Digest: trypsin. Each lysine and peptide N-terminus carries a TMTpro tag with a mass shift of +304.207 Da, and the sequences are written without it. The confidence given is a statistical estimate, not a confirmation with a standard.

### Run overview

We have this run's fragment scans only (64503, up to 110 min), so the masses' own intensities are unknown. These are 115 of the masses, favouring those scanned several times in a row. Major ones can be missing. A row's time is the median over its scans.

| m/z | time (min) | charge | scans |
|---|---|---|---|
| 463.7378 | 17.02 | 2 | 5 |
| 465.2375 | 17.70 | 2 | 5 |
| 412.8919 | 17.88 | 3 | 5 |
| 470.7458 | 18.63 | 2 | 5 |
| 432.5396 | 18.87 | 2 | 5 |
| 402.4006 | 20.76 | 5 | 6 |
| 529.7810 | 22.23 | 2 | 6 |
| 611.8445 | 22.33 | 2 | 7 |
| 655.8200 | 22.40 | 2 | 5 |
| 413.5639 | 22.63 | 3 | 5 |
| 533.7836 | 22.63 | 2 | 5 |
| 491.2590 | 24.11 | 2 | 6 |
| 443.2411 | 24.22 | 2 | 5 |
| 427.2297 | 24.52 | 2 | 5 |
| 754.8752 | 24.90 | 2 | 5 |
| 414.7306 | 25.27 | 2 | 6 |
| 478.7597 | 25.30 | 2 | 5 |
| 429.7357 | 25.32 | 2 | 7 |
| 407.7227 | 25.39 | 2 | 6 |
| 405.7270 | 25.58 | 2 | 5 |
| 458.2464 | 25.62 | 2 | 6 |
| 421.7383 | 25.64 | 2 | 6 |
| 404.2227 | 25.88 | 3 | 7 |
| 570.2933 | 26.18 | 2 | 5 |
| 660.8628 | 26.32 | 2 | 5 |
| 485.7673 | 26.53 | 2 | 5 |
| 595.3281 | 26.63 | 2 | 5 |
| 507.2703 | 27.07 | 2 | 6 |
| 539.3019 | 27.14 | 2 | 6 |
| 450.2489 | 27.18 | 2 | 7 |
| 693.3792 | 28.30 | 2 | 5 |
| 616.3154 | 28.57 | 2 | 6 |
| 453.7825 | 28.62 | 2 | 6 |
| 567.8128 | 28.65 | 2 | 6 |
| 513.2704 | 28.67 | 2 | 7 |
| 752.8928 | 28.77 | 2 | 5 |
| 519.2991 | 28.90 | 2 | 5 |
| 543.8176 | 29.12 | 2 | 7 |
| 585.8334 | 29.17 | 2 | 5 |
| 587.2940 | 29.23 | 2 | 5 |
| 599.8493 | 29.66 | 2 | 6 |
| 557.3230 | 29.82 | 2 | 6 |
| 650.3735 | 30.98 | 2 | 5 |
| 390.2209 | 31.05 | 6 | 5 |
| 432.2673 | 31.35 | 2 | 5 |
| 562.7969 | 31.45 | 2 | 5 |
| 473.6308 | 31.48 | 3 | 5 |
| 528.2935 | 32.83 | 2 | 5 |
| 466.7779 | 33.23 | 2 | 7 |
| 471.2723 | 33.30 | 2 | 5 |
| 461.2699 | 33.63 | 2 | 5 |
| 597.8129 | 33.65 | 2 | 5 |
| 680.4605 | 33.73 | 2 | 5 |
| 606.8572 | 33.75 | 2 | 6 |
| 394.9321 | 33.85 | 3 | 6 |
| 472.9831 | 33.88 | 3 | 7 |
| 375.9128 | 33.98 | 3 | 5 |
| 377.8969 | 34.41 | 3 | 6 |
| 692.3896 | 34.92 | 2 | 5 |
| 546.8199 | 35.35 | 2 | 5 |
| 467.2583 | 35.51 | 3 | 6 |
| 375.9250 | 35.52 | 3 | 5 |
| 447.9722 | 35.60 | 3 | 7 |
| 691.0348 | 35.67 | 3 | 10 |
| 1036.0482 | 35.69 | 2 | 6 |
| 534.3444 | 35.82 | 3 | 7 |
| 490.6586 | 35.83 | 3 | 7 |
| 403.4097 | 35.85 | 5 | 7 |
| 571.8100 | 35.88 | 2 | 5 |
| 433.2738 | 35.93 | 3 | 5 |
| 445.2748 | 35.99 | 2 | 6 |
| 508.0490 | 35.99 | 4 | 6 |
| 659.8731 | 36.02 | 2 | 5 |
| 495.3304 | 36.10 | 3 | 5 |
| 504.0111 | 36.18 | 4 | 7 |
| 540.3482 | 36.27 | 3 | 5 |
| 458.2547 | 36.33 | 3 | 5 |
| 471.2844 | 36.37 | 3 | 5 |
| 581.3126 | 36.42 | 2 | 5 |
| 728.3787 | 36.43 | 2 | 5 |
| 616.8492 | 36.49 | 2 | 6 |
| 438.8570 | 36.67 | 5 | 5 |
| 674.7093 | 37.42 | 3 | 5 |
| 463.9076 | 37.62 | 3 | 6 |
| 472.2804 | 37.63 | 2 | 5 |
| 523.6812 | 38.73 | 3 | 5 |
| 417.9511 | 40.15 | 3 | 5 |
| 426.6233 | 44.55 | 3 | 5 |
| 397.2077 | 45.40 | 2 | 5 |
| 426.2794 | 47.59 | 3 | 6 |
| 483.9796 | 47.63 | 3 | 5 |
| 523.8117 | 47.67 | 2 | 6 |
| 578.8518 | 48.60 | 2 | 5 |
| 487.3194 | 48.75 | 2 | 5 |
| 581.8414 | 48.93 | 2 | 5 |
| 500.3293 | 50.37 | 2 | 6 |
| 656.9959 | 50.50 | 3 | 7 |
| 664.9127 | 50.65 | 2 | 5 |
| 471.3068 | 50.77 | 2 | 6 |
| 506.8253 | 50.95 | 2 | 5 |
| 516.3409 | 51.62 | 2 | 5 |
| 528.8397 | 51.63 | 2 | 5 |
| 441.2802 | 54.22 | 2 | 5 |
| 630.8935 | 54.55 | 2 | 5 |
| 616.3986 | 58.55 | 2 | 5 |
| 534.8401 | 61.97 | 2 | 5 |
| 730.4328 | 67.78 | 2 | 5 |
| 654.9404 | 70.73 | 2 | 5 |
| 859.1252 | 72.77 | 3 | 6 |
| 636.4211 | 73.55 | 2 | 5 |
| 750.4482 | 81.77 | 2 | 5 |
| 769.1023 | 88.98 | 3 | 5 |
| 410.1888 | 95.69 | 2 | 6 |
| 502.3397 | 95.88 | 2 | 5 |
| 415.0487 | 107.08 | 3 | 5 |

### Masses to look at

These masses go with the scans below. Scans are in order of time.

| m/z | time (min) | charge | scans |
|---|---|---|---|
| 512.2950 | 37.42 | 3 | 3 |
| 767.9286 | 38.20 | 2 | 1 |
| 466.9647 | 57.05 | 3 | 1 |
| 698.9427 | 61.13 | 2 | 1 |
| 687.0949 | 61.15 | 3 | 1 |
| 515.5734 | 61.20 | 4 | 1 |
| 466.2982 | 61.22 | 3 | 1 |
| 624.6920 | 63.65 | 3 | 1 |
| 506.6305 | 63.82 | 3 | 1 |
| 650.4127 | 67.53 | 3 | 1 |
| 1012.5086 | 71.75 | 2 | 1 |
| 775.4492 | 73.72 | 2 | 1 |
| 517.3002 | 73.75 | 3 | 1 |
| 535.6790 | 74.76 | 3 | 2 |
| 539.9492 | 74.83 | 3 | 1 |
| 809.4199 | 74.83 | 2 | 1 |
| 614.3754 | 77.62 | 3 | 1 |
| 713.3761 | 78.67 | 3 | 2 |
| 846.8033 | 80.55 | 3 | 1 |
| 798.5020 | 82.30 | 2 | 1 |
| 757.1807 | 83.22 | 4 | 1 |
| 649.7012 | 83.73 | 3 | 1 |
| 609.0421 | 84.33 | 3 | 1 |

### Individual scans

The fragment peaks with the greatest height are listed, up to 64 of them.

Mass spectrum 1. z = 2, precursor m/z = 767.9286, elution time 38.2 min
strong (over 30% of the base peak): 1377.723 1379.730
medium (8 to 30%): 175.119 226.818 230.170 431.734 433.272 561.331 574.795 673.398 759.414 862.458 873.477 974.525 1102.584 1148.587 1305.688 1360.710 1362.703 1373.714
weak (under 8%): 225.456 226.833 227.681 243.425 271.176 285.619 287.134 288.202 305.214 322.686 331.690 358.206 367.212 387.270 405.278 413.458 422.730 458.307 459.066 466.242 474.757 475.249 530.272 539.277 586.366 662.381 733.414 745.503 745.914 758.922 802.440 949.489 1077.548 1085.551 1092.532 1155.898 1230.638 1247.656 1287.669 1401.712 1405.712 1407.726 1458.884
Peaks accounted for: y1+ (175.119), y2+ (288.202), y3+ (387.270), y4+ (458.307), y5+ (586.366), y6+ (673.398), y7+ (802.440), y8+ (873.477), y9+ (974.525), y10+ (1102.584), b1+ (433.272), b2+ (561.331), b3+ (662.381), b4+ (733.414), b5+ (862.458), b6+ (949.489), b7+ (1077.548), b8+ (1148.587), b9+ (1247.656), y2-NH3+ (271.176), y10-NH3+ (1085.551), a1+ (405.278), prec-H2O++ (758.922), prec-NH3++ (759.414), int. SQA (287.134), cleaved tag (305.214)
Interpretation: QQTAESQAVIR
Posterior probability: 99%

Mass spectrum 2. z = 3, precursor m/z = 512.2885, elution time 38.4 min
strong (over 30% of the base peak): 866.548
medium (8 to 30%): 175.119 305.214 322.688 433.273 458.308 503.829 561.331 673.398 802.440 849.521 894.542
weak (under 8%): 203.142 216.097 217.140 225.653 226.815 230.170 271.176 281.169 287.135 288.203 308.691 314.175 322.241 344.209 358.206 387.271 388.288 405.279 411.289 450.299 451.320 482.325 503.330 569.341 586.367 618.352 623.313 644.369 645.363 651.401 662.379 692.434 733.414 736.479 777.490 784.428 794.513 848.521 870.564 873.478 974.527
The same neutral mass as scan 1, at another charge and at about the same time. Shared peaks include that scan's y2+, y3+, y4+, y5+, y6+, y7+, y8+ and y9+.
Peaks accounted for: y1+ (175.119), y2+ (288.203), y3+ (387.271), y4+ (458.308), y5+ (586.367), y6+ (673.398), y7+ (802.440), y8+ (873.478), y9+ (974.527), b1+ (433.273), b2+ (561.331), b3+ (662.379), b4+ (733.414), y2-NH3+ (271.176), y5-NH3+ (569.341), y7-H2O+ (784.428), b3-H2O+ (644.369), a1+ (405.279), int. SQA (287.135), cleaved tag (305.214)
Interpretation: QQTAESQAVIR
Posterior probability: 99%

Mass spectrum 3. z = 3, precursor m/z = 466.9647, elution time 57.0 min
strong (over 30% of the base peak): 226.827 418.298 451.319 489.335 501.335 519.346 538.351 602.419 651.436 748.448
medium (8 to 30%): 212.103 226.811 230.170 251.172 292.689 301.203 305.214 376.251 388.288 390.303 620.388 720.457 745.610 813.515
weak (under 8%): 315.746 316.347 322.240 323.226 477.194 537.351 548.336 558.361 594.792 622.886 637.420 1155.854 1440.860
Peaks accounted for: y1+ (451.319), y2+ (538.351), y3+ (651.436), b1+ (418.298), b2+ (519.346), b3+ (620.388), b4+ (748.448), b2-H2O+ (501.335), a1+ (390.303), a4+ (720.457), cleaved tag (305.214)
Interpretation: ITTQLSK
Posterior probability: 98%

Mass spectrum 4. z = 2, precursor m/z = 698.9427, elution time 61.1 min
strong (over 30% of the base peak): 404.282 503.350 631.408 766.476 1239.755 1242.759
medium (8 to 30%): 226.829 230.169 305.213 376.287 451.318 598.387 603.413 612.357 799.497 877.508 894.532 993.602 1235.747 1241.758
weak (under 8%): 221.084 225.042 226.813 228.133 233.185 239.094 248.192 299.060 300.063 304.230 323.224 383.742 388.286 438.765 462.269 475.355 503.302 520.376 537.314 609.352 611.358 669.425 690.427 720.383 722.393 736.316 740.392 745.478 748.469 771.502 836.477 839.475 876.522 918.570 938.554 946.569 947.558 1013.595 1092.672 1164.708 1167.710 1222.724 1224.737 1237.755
Peaks accounted for: y1+ (451.318), y2+ (598.387), y3+ (669.425), y4+ (766.476), y4++ (383.742), y5+ (894.532), y6+ (993.602), b1+ (404.282), b2+ (503.350), b3+ (631.408), b5+ (799.497), b6+ (946.569), y4-H2O+ (748.469), y5-NH3+ (877.508), a1+ (376.287), a2+ (475.355), a3+ (603.413), a5+ (771.502), a6+ (918.570), prec-NH3++ (690.427), int. VQ (228.133), cleaved tag (305.213)
Interpretation: VVQPAFK
Posterior probability: 99%

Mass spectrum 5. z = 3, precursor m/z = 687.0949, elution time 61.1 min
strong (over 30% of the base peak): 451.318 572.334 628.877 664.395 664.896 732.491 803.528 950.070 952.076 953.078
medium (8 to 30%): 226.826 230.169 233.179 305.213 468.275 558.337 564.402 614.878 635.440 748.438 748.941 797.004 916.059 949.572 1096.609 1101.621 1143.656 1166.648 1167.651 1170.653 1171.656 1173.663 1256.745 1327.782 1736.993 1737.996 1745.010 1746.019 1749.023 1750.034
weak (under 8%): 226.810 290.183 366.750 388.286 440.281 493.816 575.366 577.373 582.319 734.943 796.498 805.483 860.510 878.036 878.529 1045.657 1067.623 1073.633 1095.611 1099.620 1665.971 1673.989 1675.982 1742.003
Peaks accounted for: y1+ (451.318), y2+ (564.402), y3+ (635.440), y4+ (732.491), y4++ (366.750), y5+ (803.528), y7+ (1045.657), y9++ (796.498), b1+ (468.275), b2+ (582.319), b4+ (1143.656), b4++ (572.334), b5+ (1256.745), b5++ (628.877), b6+ (1327.782), b6++ (664.395), b8++ (748.438), a1+ (440.281), cleaved tag (305.213), b6++ isotope (664.896), b8++ isotope (748.941)
Interpretation: YNKEIAPALK
Posterior probability: 99%

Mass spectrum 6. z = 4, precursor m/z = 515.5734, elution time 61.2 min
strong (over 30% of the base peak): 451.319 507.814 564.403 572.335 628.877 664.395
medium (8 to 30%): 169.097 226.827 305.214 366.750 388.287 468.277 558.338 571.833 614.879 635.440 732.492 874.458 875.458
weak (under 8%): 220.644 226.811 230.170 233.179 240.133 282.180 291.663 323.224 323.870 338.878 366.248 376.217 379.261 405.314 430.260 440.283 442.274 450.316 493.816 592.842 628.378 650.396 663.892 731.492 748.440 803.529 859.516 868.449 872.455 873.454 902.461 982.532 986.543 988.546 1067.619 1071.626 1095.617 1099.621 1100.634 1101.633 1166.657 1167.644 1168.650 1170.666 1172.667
The same neutral mass as scan 5, in a different charge state and at about the same time. Shared peaks include that scan's b6++, b8++, y1+, y2+, y3+, y4+, y4++ and y5+.
Peaks accounted for: y1+ (451.319), y2+ (564.403), y3+ (635.440), y4+ (732.492), y4++ (366.750), y5+ (803.529), b1+ (468.277), b3++ (507.814), b4++ (572.335), b5++ (628.877), b6++ (664.395), b8++ (748.440), a1+ (440.283), int. AP (169.097), int. APA (240.133), int. IAP (282.180), cleaved tag (305.214)
Interpretation: YNKEIAPALK
Posterior probability: 99%

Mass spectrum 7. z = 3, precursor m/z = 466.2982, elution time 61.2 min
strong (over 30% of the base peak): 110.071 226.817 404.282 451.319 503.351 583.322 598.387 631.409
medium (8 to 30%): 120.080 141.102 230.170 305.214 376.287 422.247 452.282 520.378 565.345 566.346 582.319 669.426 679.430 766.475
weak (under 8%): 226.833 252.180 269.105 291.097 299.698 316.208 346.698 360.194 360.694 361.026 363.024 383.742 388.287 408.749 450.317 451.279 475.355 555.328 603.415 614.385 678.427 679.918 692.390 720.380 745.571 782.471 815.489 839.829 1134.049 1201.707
The same neutral mass as scan 4, in a different charge state and at about the same time. Shared peaks include scan 4's b1+, b2+, b3+, y1+, y2+, y3+, y4+ and y4++.
Peaks accounted for: y1+ (451.319), y2+ (598.387), y2++ (299.698), y3+ (669.426), y4+ (766.475), y4++ (383.742), b1+ (404.282), b2+ (503.351), b3+ (631.409), b3-NH3+ (614.385), b5-NH3+ (782.471), a1+ (376.287), a2+ (475.355), a3+ (603.415), imm F (120.080), cleaved tag (305.214)
Interpretation: VVQPAFK
Posterior probability: 99%

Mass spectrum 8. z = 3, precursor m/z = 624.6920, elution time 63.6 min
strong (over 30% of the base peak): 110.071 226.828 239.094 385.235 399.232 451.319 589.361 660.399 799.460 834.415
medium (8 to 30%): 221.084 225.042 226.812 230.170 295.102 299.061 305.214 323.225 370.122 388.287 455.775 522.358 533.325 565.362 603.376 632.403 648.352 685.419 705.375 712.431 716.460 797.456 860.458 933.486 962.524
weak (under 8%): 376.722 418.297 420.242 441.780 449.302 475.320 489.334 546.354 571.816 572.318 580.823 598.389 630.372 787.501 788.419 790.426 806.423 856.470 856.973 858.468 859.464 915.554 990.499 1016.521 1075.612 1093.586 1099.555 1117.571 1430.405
Peaks accounted for: y1+ (451.319), y2+ (565.362), y3+ (712.431), y4+ (799.460), y5+ (962.524), y6+ (1075.612), b2+ (475.320), b3+ (589.361), b4+ (660.399), b5+ (797.456), b5++ (399.232), b6++ (455.775), b8++ (580.823), b8-H2O++ (571.816), a4+ (632.403), imm H (110.071), cleaved tag (305.214), b8-H2O++ isotope (572.318)
Interpretation: GLNAHLYSFNK
Posterior probability: 98%

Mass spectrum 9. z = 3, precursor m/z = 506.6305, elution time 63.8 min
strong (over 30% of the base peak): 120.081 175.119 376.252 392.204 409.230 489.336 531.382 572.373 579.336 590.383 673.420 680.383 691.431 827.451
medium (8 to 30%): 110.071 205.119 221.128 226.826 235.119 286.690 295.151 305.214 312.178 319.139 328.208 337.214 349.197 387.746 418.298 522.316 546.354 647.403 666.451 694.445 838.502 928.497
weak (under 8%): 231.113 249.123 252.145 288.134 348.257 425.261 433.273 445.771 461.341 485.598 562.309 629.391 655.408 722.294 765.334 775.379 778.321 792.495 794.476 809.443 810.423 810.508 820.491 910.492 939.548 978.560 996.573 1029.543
Peaks accounted for: y1+ (175.119), y2+ (312.178), y3+ (409.230), y3++ (205.119), y4+ (522.316), y5+ (579.336), y6+ (680.383), y7+ (827.451), y8+ (928.497), y9+ (1029.543), b1+ (376.252), b2+ (489.336), b3+ (590.383), b4+ (691.431), b5+ (838.502), b6+ (939.548), b7+ (996.573), y2-NH3+ (295.151), y3-NH3+ (392.204), y5-NH3+ (562.309), y7-H2O+ (809.443), y7-NH3+ (810.423), y8-H2O+ (910.492), b3-H2O+ (572.373), b4-H2O+ (673.420), b5-H2O+ (820.491), b7-H2O+ (978.560), a1+ (348.257), a2+ (461.341), a5+ (810.508), int. TF-CO (221.128), int. TF-H2O (231.113), int. PH (235.119), int. TF (249.123), imm H (110.071), imm F (120.081), cleaved tag (305.214)
Interpretation: ALTTFTGLPHR
Posterior probability: 99%

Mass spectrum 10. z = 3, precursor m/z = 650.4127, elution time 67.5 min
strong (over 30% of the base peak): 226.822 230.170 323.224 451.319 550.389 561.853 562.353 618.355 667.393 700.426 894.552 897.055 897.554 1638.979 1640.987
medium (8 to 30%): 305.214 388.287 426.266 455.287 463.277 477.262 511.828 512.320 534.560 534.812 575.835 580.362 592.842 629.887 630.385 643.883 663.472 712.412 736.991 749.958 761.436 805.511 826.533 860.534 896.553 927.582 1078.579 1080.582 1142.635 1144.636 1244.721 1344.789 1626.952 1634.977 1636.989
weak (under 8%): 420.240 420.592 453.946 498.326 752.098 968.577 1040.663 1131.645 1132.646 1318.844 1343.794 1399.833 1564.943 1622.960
Peaks accounted for: y1+ (451.319), y2+ (550.389), y3+ (663.472), y4+ (826.533), y5+ (927.582), y6+ (1040.663), y7++ (736.991), b2+ (477.262), b3++ (455.287), b4++ (511.828), b5++ (562.353), b6++ (643.883), b7+ (1399.833), b7++ (700.426), b8++ (749.958), y6-NH3++ (512.320), cleaved tag (305.214)
Interpretation: GDKITYLVK
Posterior probability: 99%

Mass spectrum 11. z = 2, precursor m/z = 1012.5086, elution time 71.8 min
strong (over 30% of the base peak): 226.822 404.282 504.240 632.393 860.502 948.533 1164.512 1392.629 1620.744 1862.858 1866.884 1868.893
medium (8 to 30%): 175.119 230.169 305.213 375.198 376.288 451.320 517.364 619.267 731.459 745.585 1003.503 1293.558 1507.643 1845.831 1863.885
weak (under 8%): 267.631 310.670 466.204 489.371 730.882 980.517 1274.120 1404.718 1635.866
Peaks accounted for: y1+ (175.119), y3+ (375.198), y4+ (504.240), y5+ (619.267), y10+ (1164.512), y11+ (1293.558), y12+ (1392.629), y13+ (1507.643), y14+ (1620.744), b1+ (404.282), b2+ (517.364), b3+ (632.393), b4+ (731.459), b5+ (860.502), a1+ (376.288), a2+ (489.371), prec-H2O++ (1003.503), cleaved tag (305.213)
Interpretation: VIDVEPTFAEDEAER
Posterior probability: 99%

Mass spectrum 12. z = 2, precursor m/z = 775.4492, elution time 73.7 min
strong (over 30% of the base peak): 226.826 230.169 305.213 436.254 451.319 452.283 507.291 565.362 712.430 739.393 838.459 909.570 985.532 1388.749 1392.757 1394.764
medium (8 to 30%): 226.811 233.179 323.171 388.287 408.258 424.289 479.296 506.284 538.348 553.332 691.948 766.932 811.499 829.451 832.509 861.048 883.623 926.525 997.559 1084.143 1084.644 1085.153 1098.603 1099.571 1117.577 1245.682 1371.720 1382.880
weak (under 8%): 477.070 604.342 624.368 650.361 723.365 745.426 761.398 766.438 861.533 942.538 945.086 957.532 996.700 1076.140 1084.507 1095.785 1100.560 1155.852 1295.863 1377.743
Peaks accounted for: y1+ (451.319), y2+ (565.362), y3+ (712.430), y4+ (811.499), y5+ (926.525), y6+ (997.559), y7+ (1098.603), b1+ (452.283), b2+ (553.332), b3+ (624.368), b4+ (739.393), b5+ (838.459), b6+ (985.532), b7+ (1099.571), a1+ (424.289), a6+ (957.532), prec-H2O++ (766.438), prec-NH3++ (766.932), cleaved tag (305.213)
Interpretation: FTADVFNK
Posterior probability: 99%
Likely interfering peptide: MAPPQISAEVLKK, charge 3, m/z 775.48; its peaks: b2+ (507.291), b3+ (604.342), b5+ (829.451), y2+ (883.623), b6+ (942.538), y3+ (996.700), y7+ (1382.880)

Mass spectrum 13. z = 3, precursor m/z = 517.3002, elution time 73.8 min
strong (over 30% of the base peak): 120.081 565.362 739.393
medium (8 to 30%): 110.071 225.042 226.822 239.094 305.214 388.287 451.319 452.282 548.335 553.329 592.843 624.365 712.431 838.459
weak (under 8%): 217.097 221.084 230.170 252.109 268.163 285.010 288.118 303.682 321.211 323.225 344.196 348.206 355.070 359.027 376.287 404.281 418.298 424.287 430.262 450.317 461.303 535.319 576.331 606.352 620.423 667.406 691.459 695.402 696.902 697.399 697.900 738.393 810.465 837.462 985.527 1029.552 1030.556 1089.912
The same neutral mass as scan 12, in a different charge state and at about the same time. The peaks in common include scan 12's b2+, b3+, b4+, b5+, b6+, y1+, y2+ and y3+.
Peaks accounted for: y1+ (451.319), y2+ (565.362), y3+ (712.431), b1+ (452.282), b2+ (553.329), b3+ (624.365), b4+ (739.393), b5+ (838.459), b6+ (985.527), y2-NH3+ (548.335), y3-NH3+ (695.402), y3-NH3++ (348.206), b2-H2O+ (535.319), b3-H2O+ (606.352), a1+ (424.287), a5+ (810.465), int. TAD (288.118), imm F (120.081), cleaved tag (305.214)
Interpretation: FTADVFNK
Posterior probability: 99%

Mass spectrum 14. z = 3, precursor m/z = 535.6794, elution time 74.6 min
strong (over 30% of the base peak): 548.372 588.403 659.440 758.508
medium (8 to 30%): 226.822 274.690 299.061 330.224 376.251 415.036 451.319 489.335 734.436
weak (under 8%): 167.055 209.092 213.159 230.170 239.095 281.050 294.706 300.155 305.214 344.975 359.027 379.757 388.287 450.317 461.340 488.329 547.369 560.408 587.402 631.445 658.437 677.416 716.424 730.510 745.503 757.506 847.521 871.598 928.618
Peaks accounted for: y1+ (451.319), y2+ (548.372), y2++ (274.690), y3+ (677.416), y4+ (734.436), y5+ (847.521), b1+ (376.251), b2+ (489.335), b3+ (588.403), b4+ (659.440), b5+ (758.508), b6+ (871.598), b7+ (928.618), y4-H2O+ (716.424), a2+ (461.340), a3+ (560.408), a4+ (631.445), a5+ (730.510), int. IV (213.159), int. IGE (300.155), cleaved tag (305.214)
Interpretation: AIVAVIGEPK
Posterior probability: 99%

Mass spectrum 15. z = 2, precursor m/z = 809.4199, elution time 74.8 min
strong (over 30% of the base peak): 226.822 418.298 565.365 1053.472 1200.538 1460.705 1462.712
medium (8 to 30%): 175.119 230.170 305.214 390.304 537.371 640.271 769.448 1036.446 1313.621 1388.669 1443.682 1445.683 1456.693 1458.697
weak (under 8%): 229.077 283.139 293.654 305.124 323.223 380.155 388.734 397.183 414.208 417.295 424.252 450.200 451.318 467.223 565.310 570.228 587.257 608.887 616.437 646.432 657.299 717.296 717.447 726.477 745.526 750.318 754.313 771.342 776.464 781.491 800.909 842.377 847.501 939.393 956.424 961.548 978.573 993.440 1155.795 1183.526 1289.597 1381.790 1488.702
Peaks accounted for: y1+ (175.119), y3+ (467.223), y4+ (657.299), y5+ (771.342), y6+ (842.377), y7+ (956.424), y8+ (1053.472), y9+ (1200.538), b1+ (418.298), b2+ (565.365), b4+ (776.464), b5+ (847.501), b6+ (961.548), y3-NH3+ (450.200), y4-NH3+ (640.271), y5-NH3+ (754.313), y7-NH3+ (939.393), y8-NH3+ (1036.446), y9-NH3+ (1183.526), a1+ (390.304), a2+ (537.371), prec-NH3++ (800.909), int. PNA (283.139), int. NW[Trp->Kynurenin] (305.124), int. PNAN (397.183), int. PNANW[Trp->Kynurenin] (587.257), int. PNANW[Trp->Kynurenin]Y (750.318), cleaved tag (305.214)
Interpretation: LFPNANW[Trp->Kynurenin]YER
Posterior probability: 90%

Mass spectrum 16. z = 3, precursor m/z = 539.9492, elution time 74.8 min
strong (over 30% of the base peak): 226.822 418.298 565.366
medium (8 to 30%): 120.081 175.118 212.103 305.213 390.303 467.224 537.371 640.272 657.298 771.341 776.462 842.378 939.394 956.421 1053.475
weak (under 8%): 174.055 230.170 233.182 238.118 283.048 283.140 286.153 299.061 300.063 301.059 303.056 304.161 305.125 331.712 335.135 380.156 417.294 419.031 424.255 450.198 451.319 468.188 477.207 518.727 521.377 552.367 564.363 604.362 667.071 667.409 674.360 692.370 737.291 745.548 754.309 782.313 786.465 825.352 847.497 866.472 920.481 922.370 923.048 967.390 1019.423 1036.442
The same neutral mass as scan 15, at another charge and at about the same time. The peaks in common include scan 15's b5+, y1+, y3+, y4+, y5+, y6+, y7+ and y8+.
Peaks accounted for: y1+ (175.118), y2+ (304.161), y3+ (467.224), y4+ (657.298), y5+ (771.341), y6+ (842.378), y7+ (956.421), y8+ (1053.475), b1+ (418.298), b2+ (565.366), b4+ (776.462), b5+ (847.497), y2-H2O+ (286.153), y3-NH3+ (450.198), y4-NH3+ (640.272), y5-NH3+ (754.309), y6-NH3+ (825.352), y7-NH3+ (939.394), y8-NH3+ (1036.442), y8-NH3++ (518.727), a1+ (390.303), a2+ (537.371), int. PN (212.103), int. PNA (283.140), int. NW[Trp->Kynurenin] (305.125), int. NW[Trp->Kynurenin]Y (468.188), imm F (120.081), cleaved tag (305.213)
Interpretation: LFPNANW[Trp->Kynurenin]YER
Posterior probability: 90%

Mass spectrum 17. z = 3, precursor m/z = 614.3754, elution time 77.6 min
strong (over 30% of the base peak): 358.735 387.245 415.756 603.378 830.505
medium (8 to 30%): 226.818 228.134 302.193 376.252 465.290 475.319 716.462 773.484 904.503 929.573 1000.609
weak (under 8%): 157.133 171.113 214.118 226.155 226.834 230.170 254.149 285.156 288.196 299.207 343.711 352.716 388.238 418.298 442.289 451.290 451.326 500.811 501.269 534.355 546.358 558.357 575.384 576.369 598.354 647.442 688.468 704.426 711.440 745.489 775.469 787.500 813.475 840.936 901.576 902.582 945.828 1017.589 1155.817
Peaks accounted for: y2+ (598.354), y3+ (711.440), b1+ (418.298), b2+ (475.319), b3+ (576.369), b4+ (704.426), b5+ (775.469), b6+ (904.503), b7+ (1017.589), y2-CH4SO+ (534.355), y3-CH4SO+ (647.442), b3-H2O+ (558.357)
Interpretation: IGTQAELLIM[Oxidation]K
Posterior probability: 90%

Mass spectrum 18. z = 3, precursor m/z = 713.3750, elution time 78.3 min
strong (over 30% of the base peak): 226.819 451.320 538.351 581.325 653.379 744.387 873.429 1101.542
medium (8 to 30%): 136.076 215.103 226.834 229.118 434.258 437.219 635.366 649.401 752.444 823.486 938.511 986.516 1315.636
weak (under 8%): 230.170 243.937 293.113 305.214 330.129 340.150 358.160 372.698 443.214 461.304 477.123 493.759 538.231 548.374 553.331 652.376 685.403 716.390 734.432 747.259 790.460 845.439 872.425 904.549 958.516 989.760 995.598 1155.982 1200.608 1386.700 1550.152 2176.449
Peaks accounted for: y1+ (451.320), y2+ (538.351), y3+ (653.379), y4+ (752.444), y5+ (823.486), y6+ (938.511), b1+ (434.258), b2+ (581.325), b3+ (744.387), b4+ (873.429), b5+ (986.516), b6+ (1101.542), b7+ (1200.608), b8+ (1315.636), y3-H2O+ (635.366), y4-H2O+ (734.432), a2+ (553.331), a3+ (716.390), a4+ (845.439), a5+ (958.516), int. DV (215.103), int. LD (229.118), int. YE (293.113), int. DVD (330.129), int. ELD-H2O (340.150), int. ELD (358.160), int. LDVD (443.214), imm Y (136.076), cleaved tag (305.214)
Interpretation: EFYELDVDAVDSK
Posterior probability: 99%

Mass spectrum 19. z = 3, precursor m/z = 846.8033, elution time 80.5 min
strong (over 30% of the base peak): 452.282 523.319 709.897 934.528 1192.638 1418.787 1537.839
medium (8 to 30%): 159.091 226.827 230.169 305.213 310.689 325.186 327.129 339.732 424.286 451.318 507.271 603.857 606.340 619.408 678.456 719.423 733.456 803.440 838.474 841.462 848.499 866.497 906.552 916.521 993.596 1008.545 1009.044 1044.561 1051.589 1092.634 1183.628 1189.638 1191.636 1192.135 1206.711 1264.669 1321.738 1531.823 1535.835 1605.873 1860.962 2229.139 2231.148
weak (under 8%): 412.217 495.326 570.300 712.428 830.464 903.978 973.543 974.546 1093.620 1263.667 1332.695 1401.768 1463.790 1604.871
Peaks accounted for: y3+ (678.456), y3++ (339.732), y6+ (993.596), y8+ (1206.711), y8++ (603.857), y9+ (1321.738), y10+ (1418.787), y10++ (709.897), y11+ (1604.871), y15++ (1008.545), b1+ (452.282), b2+ (523.319), b4+ (733.456), b6+ (934.528), b9+ (1332.695), b14+ (1860.962), y10-NH3+ (1401.768), b5-NH3+ (830.464), b6-H2O+ (916.521), a1+ (424.286), a2+ (495.326), int. PLN (325.186), int. PDN (327.129), int. PLNS (412.217), imm W (159.091), cleaved tag (305.213), y15++ isotope (1009.044), y11+ isotope (1605.873)
Interpretation: FAPLNSWPDNVSLDKAR
Posterior probability: 99%
Likely interfering peptide: SDVLFNFNK, charge 2, m/z 846.48; its peaks: y1+ (451.318), b2+ (507.271), b3+ (606.340), y3+ (712.428), b4+ (719.423), b5+ (866.497), y5+ (973.543)

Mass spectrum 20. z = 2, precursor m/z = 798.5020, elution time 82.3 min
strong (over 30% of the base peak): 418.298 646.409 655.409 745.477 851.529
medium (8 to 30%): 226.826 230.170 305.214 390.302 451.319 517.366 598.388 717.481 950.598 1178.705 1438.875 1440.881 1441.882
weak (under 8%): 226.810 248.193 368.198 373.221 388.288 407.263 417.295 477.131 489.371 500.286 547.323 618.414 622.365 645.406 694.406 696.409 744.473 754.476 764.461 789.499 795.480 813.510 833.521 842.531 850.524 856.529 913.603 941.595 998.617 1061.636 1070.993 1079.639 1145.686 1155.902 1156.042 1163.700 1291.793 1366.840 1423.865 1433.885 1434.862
Peaks accounted for: y1+ (451.319), y2+ (598.388), y3+ (655.409), y4+ (754.476), y5+ (851.529), y6+ (950.598), y7+ (1079.639), y8+ (1178.705), b1+ (418.298), b2+ (517.366), b3+ (646.409), b4+ (745.477), b5+ (842.531), b6+ (941.595), b7+ (998.617), b8+ (1145.686), y7-H2O+ (1061.636), a1+ (390.302), a2+ (489.371), a3+ (618.414), a4+ (717.481), a6+ (913.603), prec-H2O++ (789.499), cleaved tag (305.214)
Interpretation: LVEVPVGFK
Posterior probability: 99%

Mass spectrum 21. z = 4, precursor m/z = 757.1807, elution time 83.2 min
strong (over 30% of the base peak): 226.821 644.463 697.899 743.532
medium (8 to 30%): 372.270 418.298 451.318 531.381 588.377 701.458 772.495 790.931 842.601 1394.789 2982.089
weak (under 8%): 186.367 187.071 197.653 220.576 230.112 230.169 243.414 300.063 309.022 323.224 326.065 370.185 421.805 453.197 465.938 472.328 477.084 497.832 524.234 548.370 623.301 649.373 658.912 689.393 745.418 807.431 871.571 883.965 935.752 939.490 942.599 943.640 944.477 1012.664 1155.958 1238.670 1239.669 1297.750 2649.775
Peaks accounted for: y1+ (451.318), y2+ (588.377), y3+ (701.458), y4+ (772.495), y5+ (871.571), y6+ (942.599), y9+ (1297.750), y9++ (649.373), y10+ (1394.789), y10++ (697.899), y12++ (790.931), y14++ (883.965), b1+ (418.298), b2+ (531.381), b3+ (644.463), b4+ (743.532), b5+ (842.601), b6+ (943.640), y10-NH3++ (689.393), b7-H2O+ (1012.664), int. GE (187.071), int. TQ (230.112), int. EPPE (453.197), int. PPEEA (524.234), int. PPEEAV (623.301)
Interpretation: LLIVVTSTQGEGEPPEEAVALHK
Posterior probability: 99%

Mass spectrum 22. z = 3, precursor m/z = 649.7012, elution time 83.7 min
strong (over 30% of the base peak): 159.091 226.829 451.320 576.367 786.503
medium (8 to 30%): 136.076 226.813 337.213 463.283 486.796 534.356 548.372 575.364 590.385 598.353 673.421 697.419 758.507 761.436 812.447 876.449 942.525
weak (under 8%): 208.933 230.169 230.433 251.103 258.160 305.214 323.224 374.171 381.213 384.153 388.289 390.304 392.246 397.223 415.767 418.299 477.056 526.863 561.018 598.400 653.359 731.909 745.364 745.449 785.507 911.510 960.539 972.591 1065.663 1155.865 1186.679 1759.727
Peaks accounted for: y1+ (451.320), y2+ (598.353), y3++ (381.213), y4+ (876.449), b1+ (392.246), b2+ (463.283), b3+ (576.367), b4+ (673.421), b5+ (786.503), b6+ (972.591), b8+ (1186.679), y2-CH4SO+ (534.356), y3-CH4SO+ (697.419), y4-CH4SO+ (812.447), y5-CH4SO+ (911.510), a3+ (548.372), a5+ (758.507), int. PIW (397.223), imm Y (136.076), imm W (159.091), cleaved tag (305.214)
Interpretation: SALPIWVDYM[Oxidation]K
Posterior probability: 99%

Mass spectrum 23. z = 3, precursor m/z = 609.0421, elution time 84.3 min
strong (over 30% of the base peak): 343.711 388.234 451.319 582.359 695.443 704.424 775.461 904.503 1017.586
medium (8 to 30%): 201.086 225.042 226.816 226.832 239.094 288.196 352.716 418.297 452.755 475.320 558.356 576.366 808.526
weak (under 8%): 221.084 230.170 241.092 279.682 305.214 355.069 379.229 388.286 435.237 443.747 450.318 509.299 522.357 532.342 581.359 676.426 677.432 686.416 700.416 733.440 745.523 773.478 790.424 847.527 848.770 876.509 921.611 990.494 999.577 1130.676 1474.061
Against scan 17, this peptide measures about 16.00 Da lighter. Shared peaks include scan 17's b1+, b2+, b3+, b4+, b5+, b6+ and b7+. Shifted by that mass: scan 17's y2+ to 582.359, y3+ to 695.443.
Peaks accounted for: y1+ (451.319), y2+ (582.359), y3+ (695.443), y4+ (808.526), y5+ (921.611), b1+ (418.297), b2+ (475.320), b3+ (576.366), b4+ (704.424), b5+ (775.461), b6+ (904.503), b7+ (1017.586), b8+ (1130.676), y3-H2O+ (677.432), b3-H2O+ (558.356), b4-H2O+ (686.416), b7-H2O+ (999.577), a4+ (676.426), a6+ (876.509), int. AE (201.086), cleaved tag (305.214)
Interpretation: IGTQAELLIMK
Posterior probability: 99%

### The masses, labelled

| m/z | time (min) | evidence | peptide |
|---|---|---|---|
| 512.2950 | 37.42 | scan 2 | QQTAESQAVIR |
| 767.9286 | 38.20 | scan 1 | QQTAESQAVIR |
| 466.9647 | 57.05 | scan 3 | ITTQLSK |
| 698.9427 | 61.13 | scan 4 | VVQPAFK |
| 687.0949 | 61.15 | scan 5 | YNKEIAPALK |
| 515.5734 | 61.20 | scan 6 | YNKEIAPALK |
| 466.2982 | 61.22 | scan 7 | VVQPAFK |
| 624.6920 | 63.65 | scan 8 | GLNAHLYSFNK |
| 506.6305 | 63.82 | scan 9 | ALTTFTGLPHR |
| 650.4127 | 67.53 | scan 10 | GDKITYLVK |
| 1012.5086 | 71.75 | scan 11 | VIDVEPTFAEDEAER |
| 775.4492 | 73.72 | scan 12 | FTADVFNK |
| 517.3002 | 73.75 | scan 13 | FTADVFNK |
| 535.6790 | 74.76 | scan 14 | AIVAVIGEPK |
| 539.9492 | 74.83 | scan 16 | LFPNANW[Trp->Kynurenin]YER |
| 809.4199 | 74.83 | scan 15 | LFPNANW[Trp->Kynurenin]YER |
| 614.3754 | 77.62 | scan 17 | IGTQAELLIM[Oxidation]K |
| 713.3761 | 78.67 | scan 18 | EFYELDVDAVDSK |
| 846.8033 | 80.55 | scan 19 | FAPLNSWPDNVSLDKAR |
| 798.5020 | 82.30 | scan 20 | LVEVPVGFK |
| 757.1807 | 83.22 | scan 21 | LLIVVTSTQGEGEPPEEAVALHK |
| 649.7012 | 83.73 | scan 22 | SALPIWVDYM[Oxidation]K |
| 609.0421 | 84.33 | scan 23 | IGTQAELLIMK |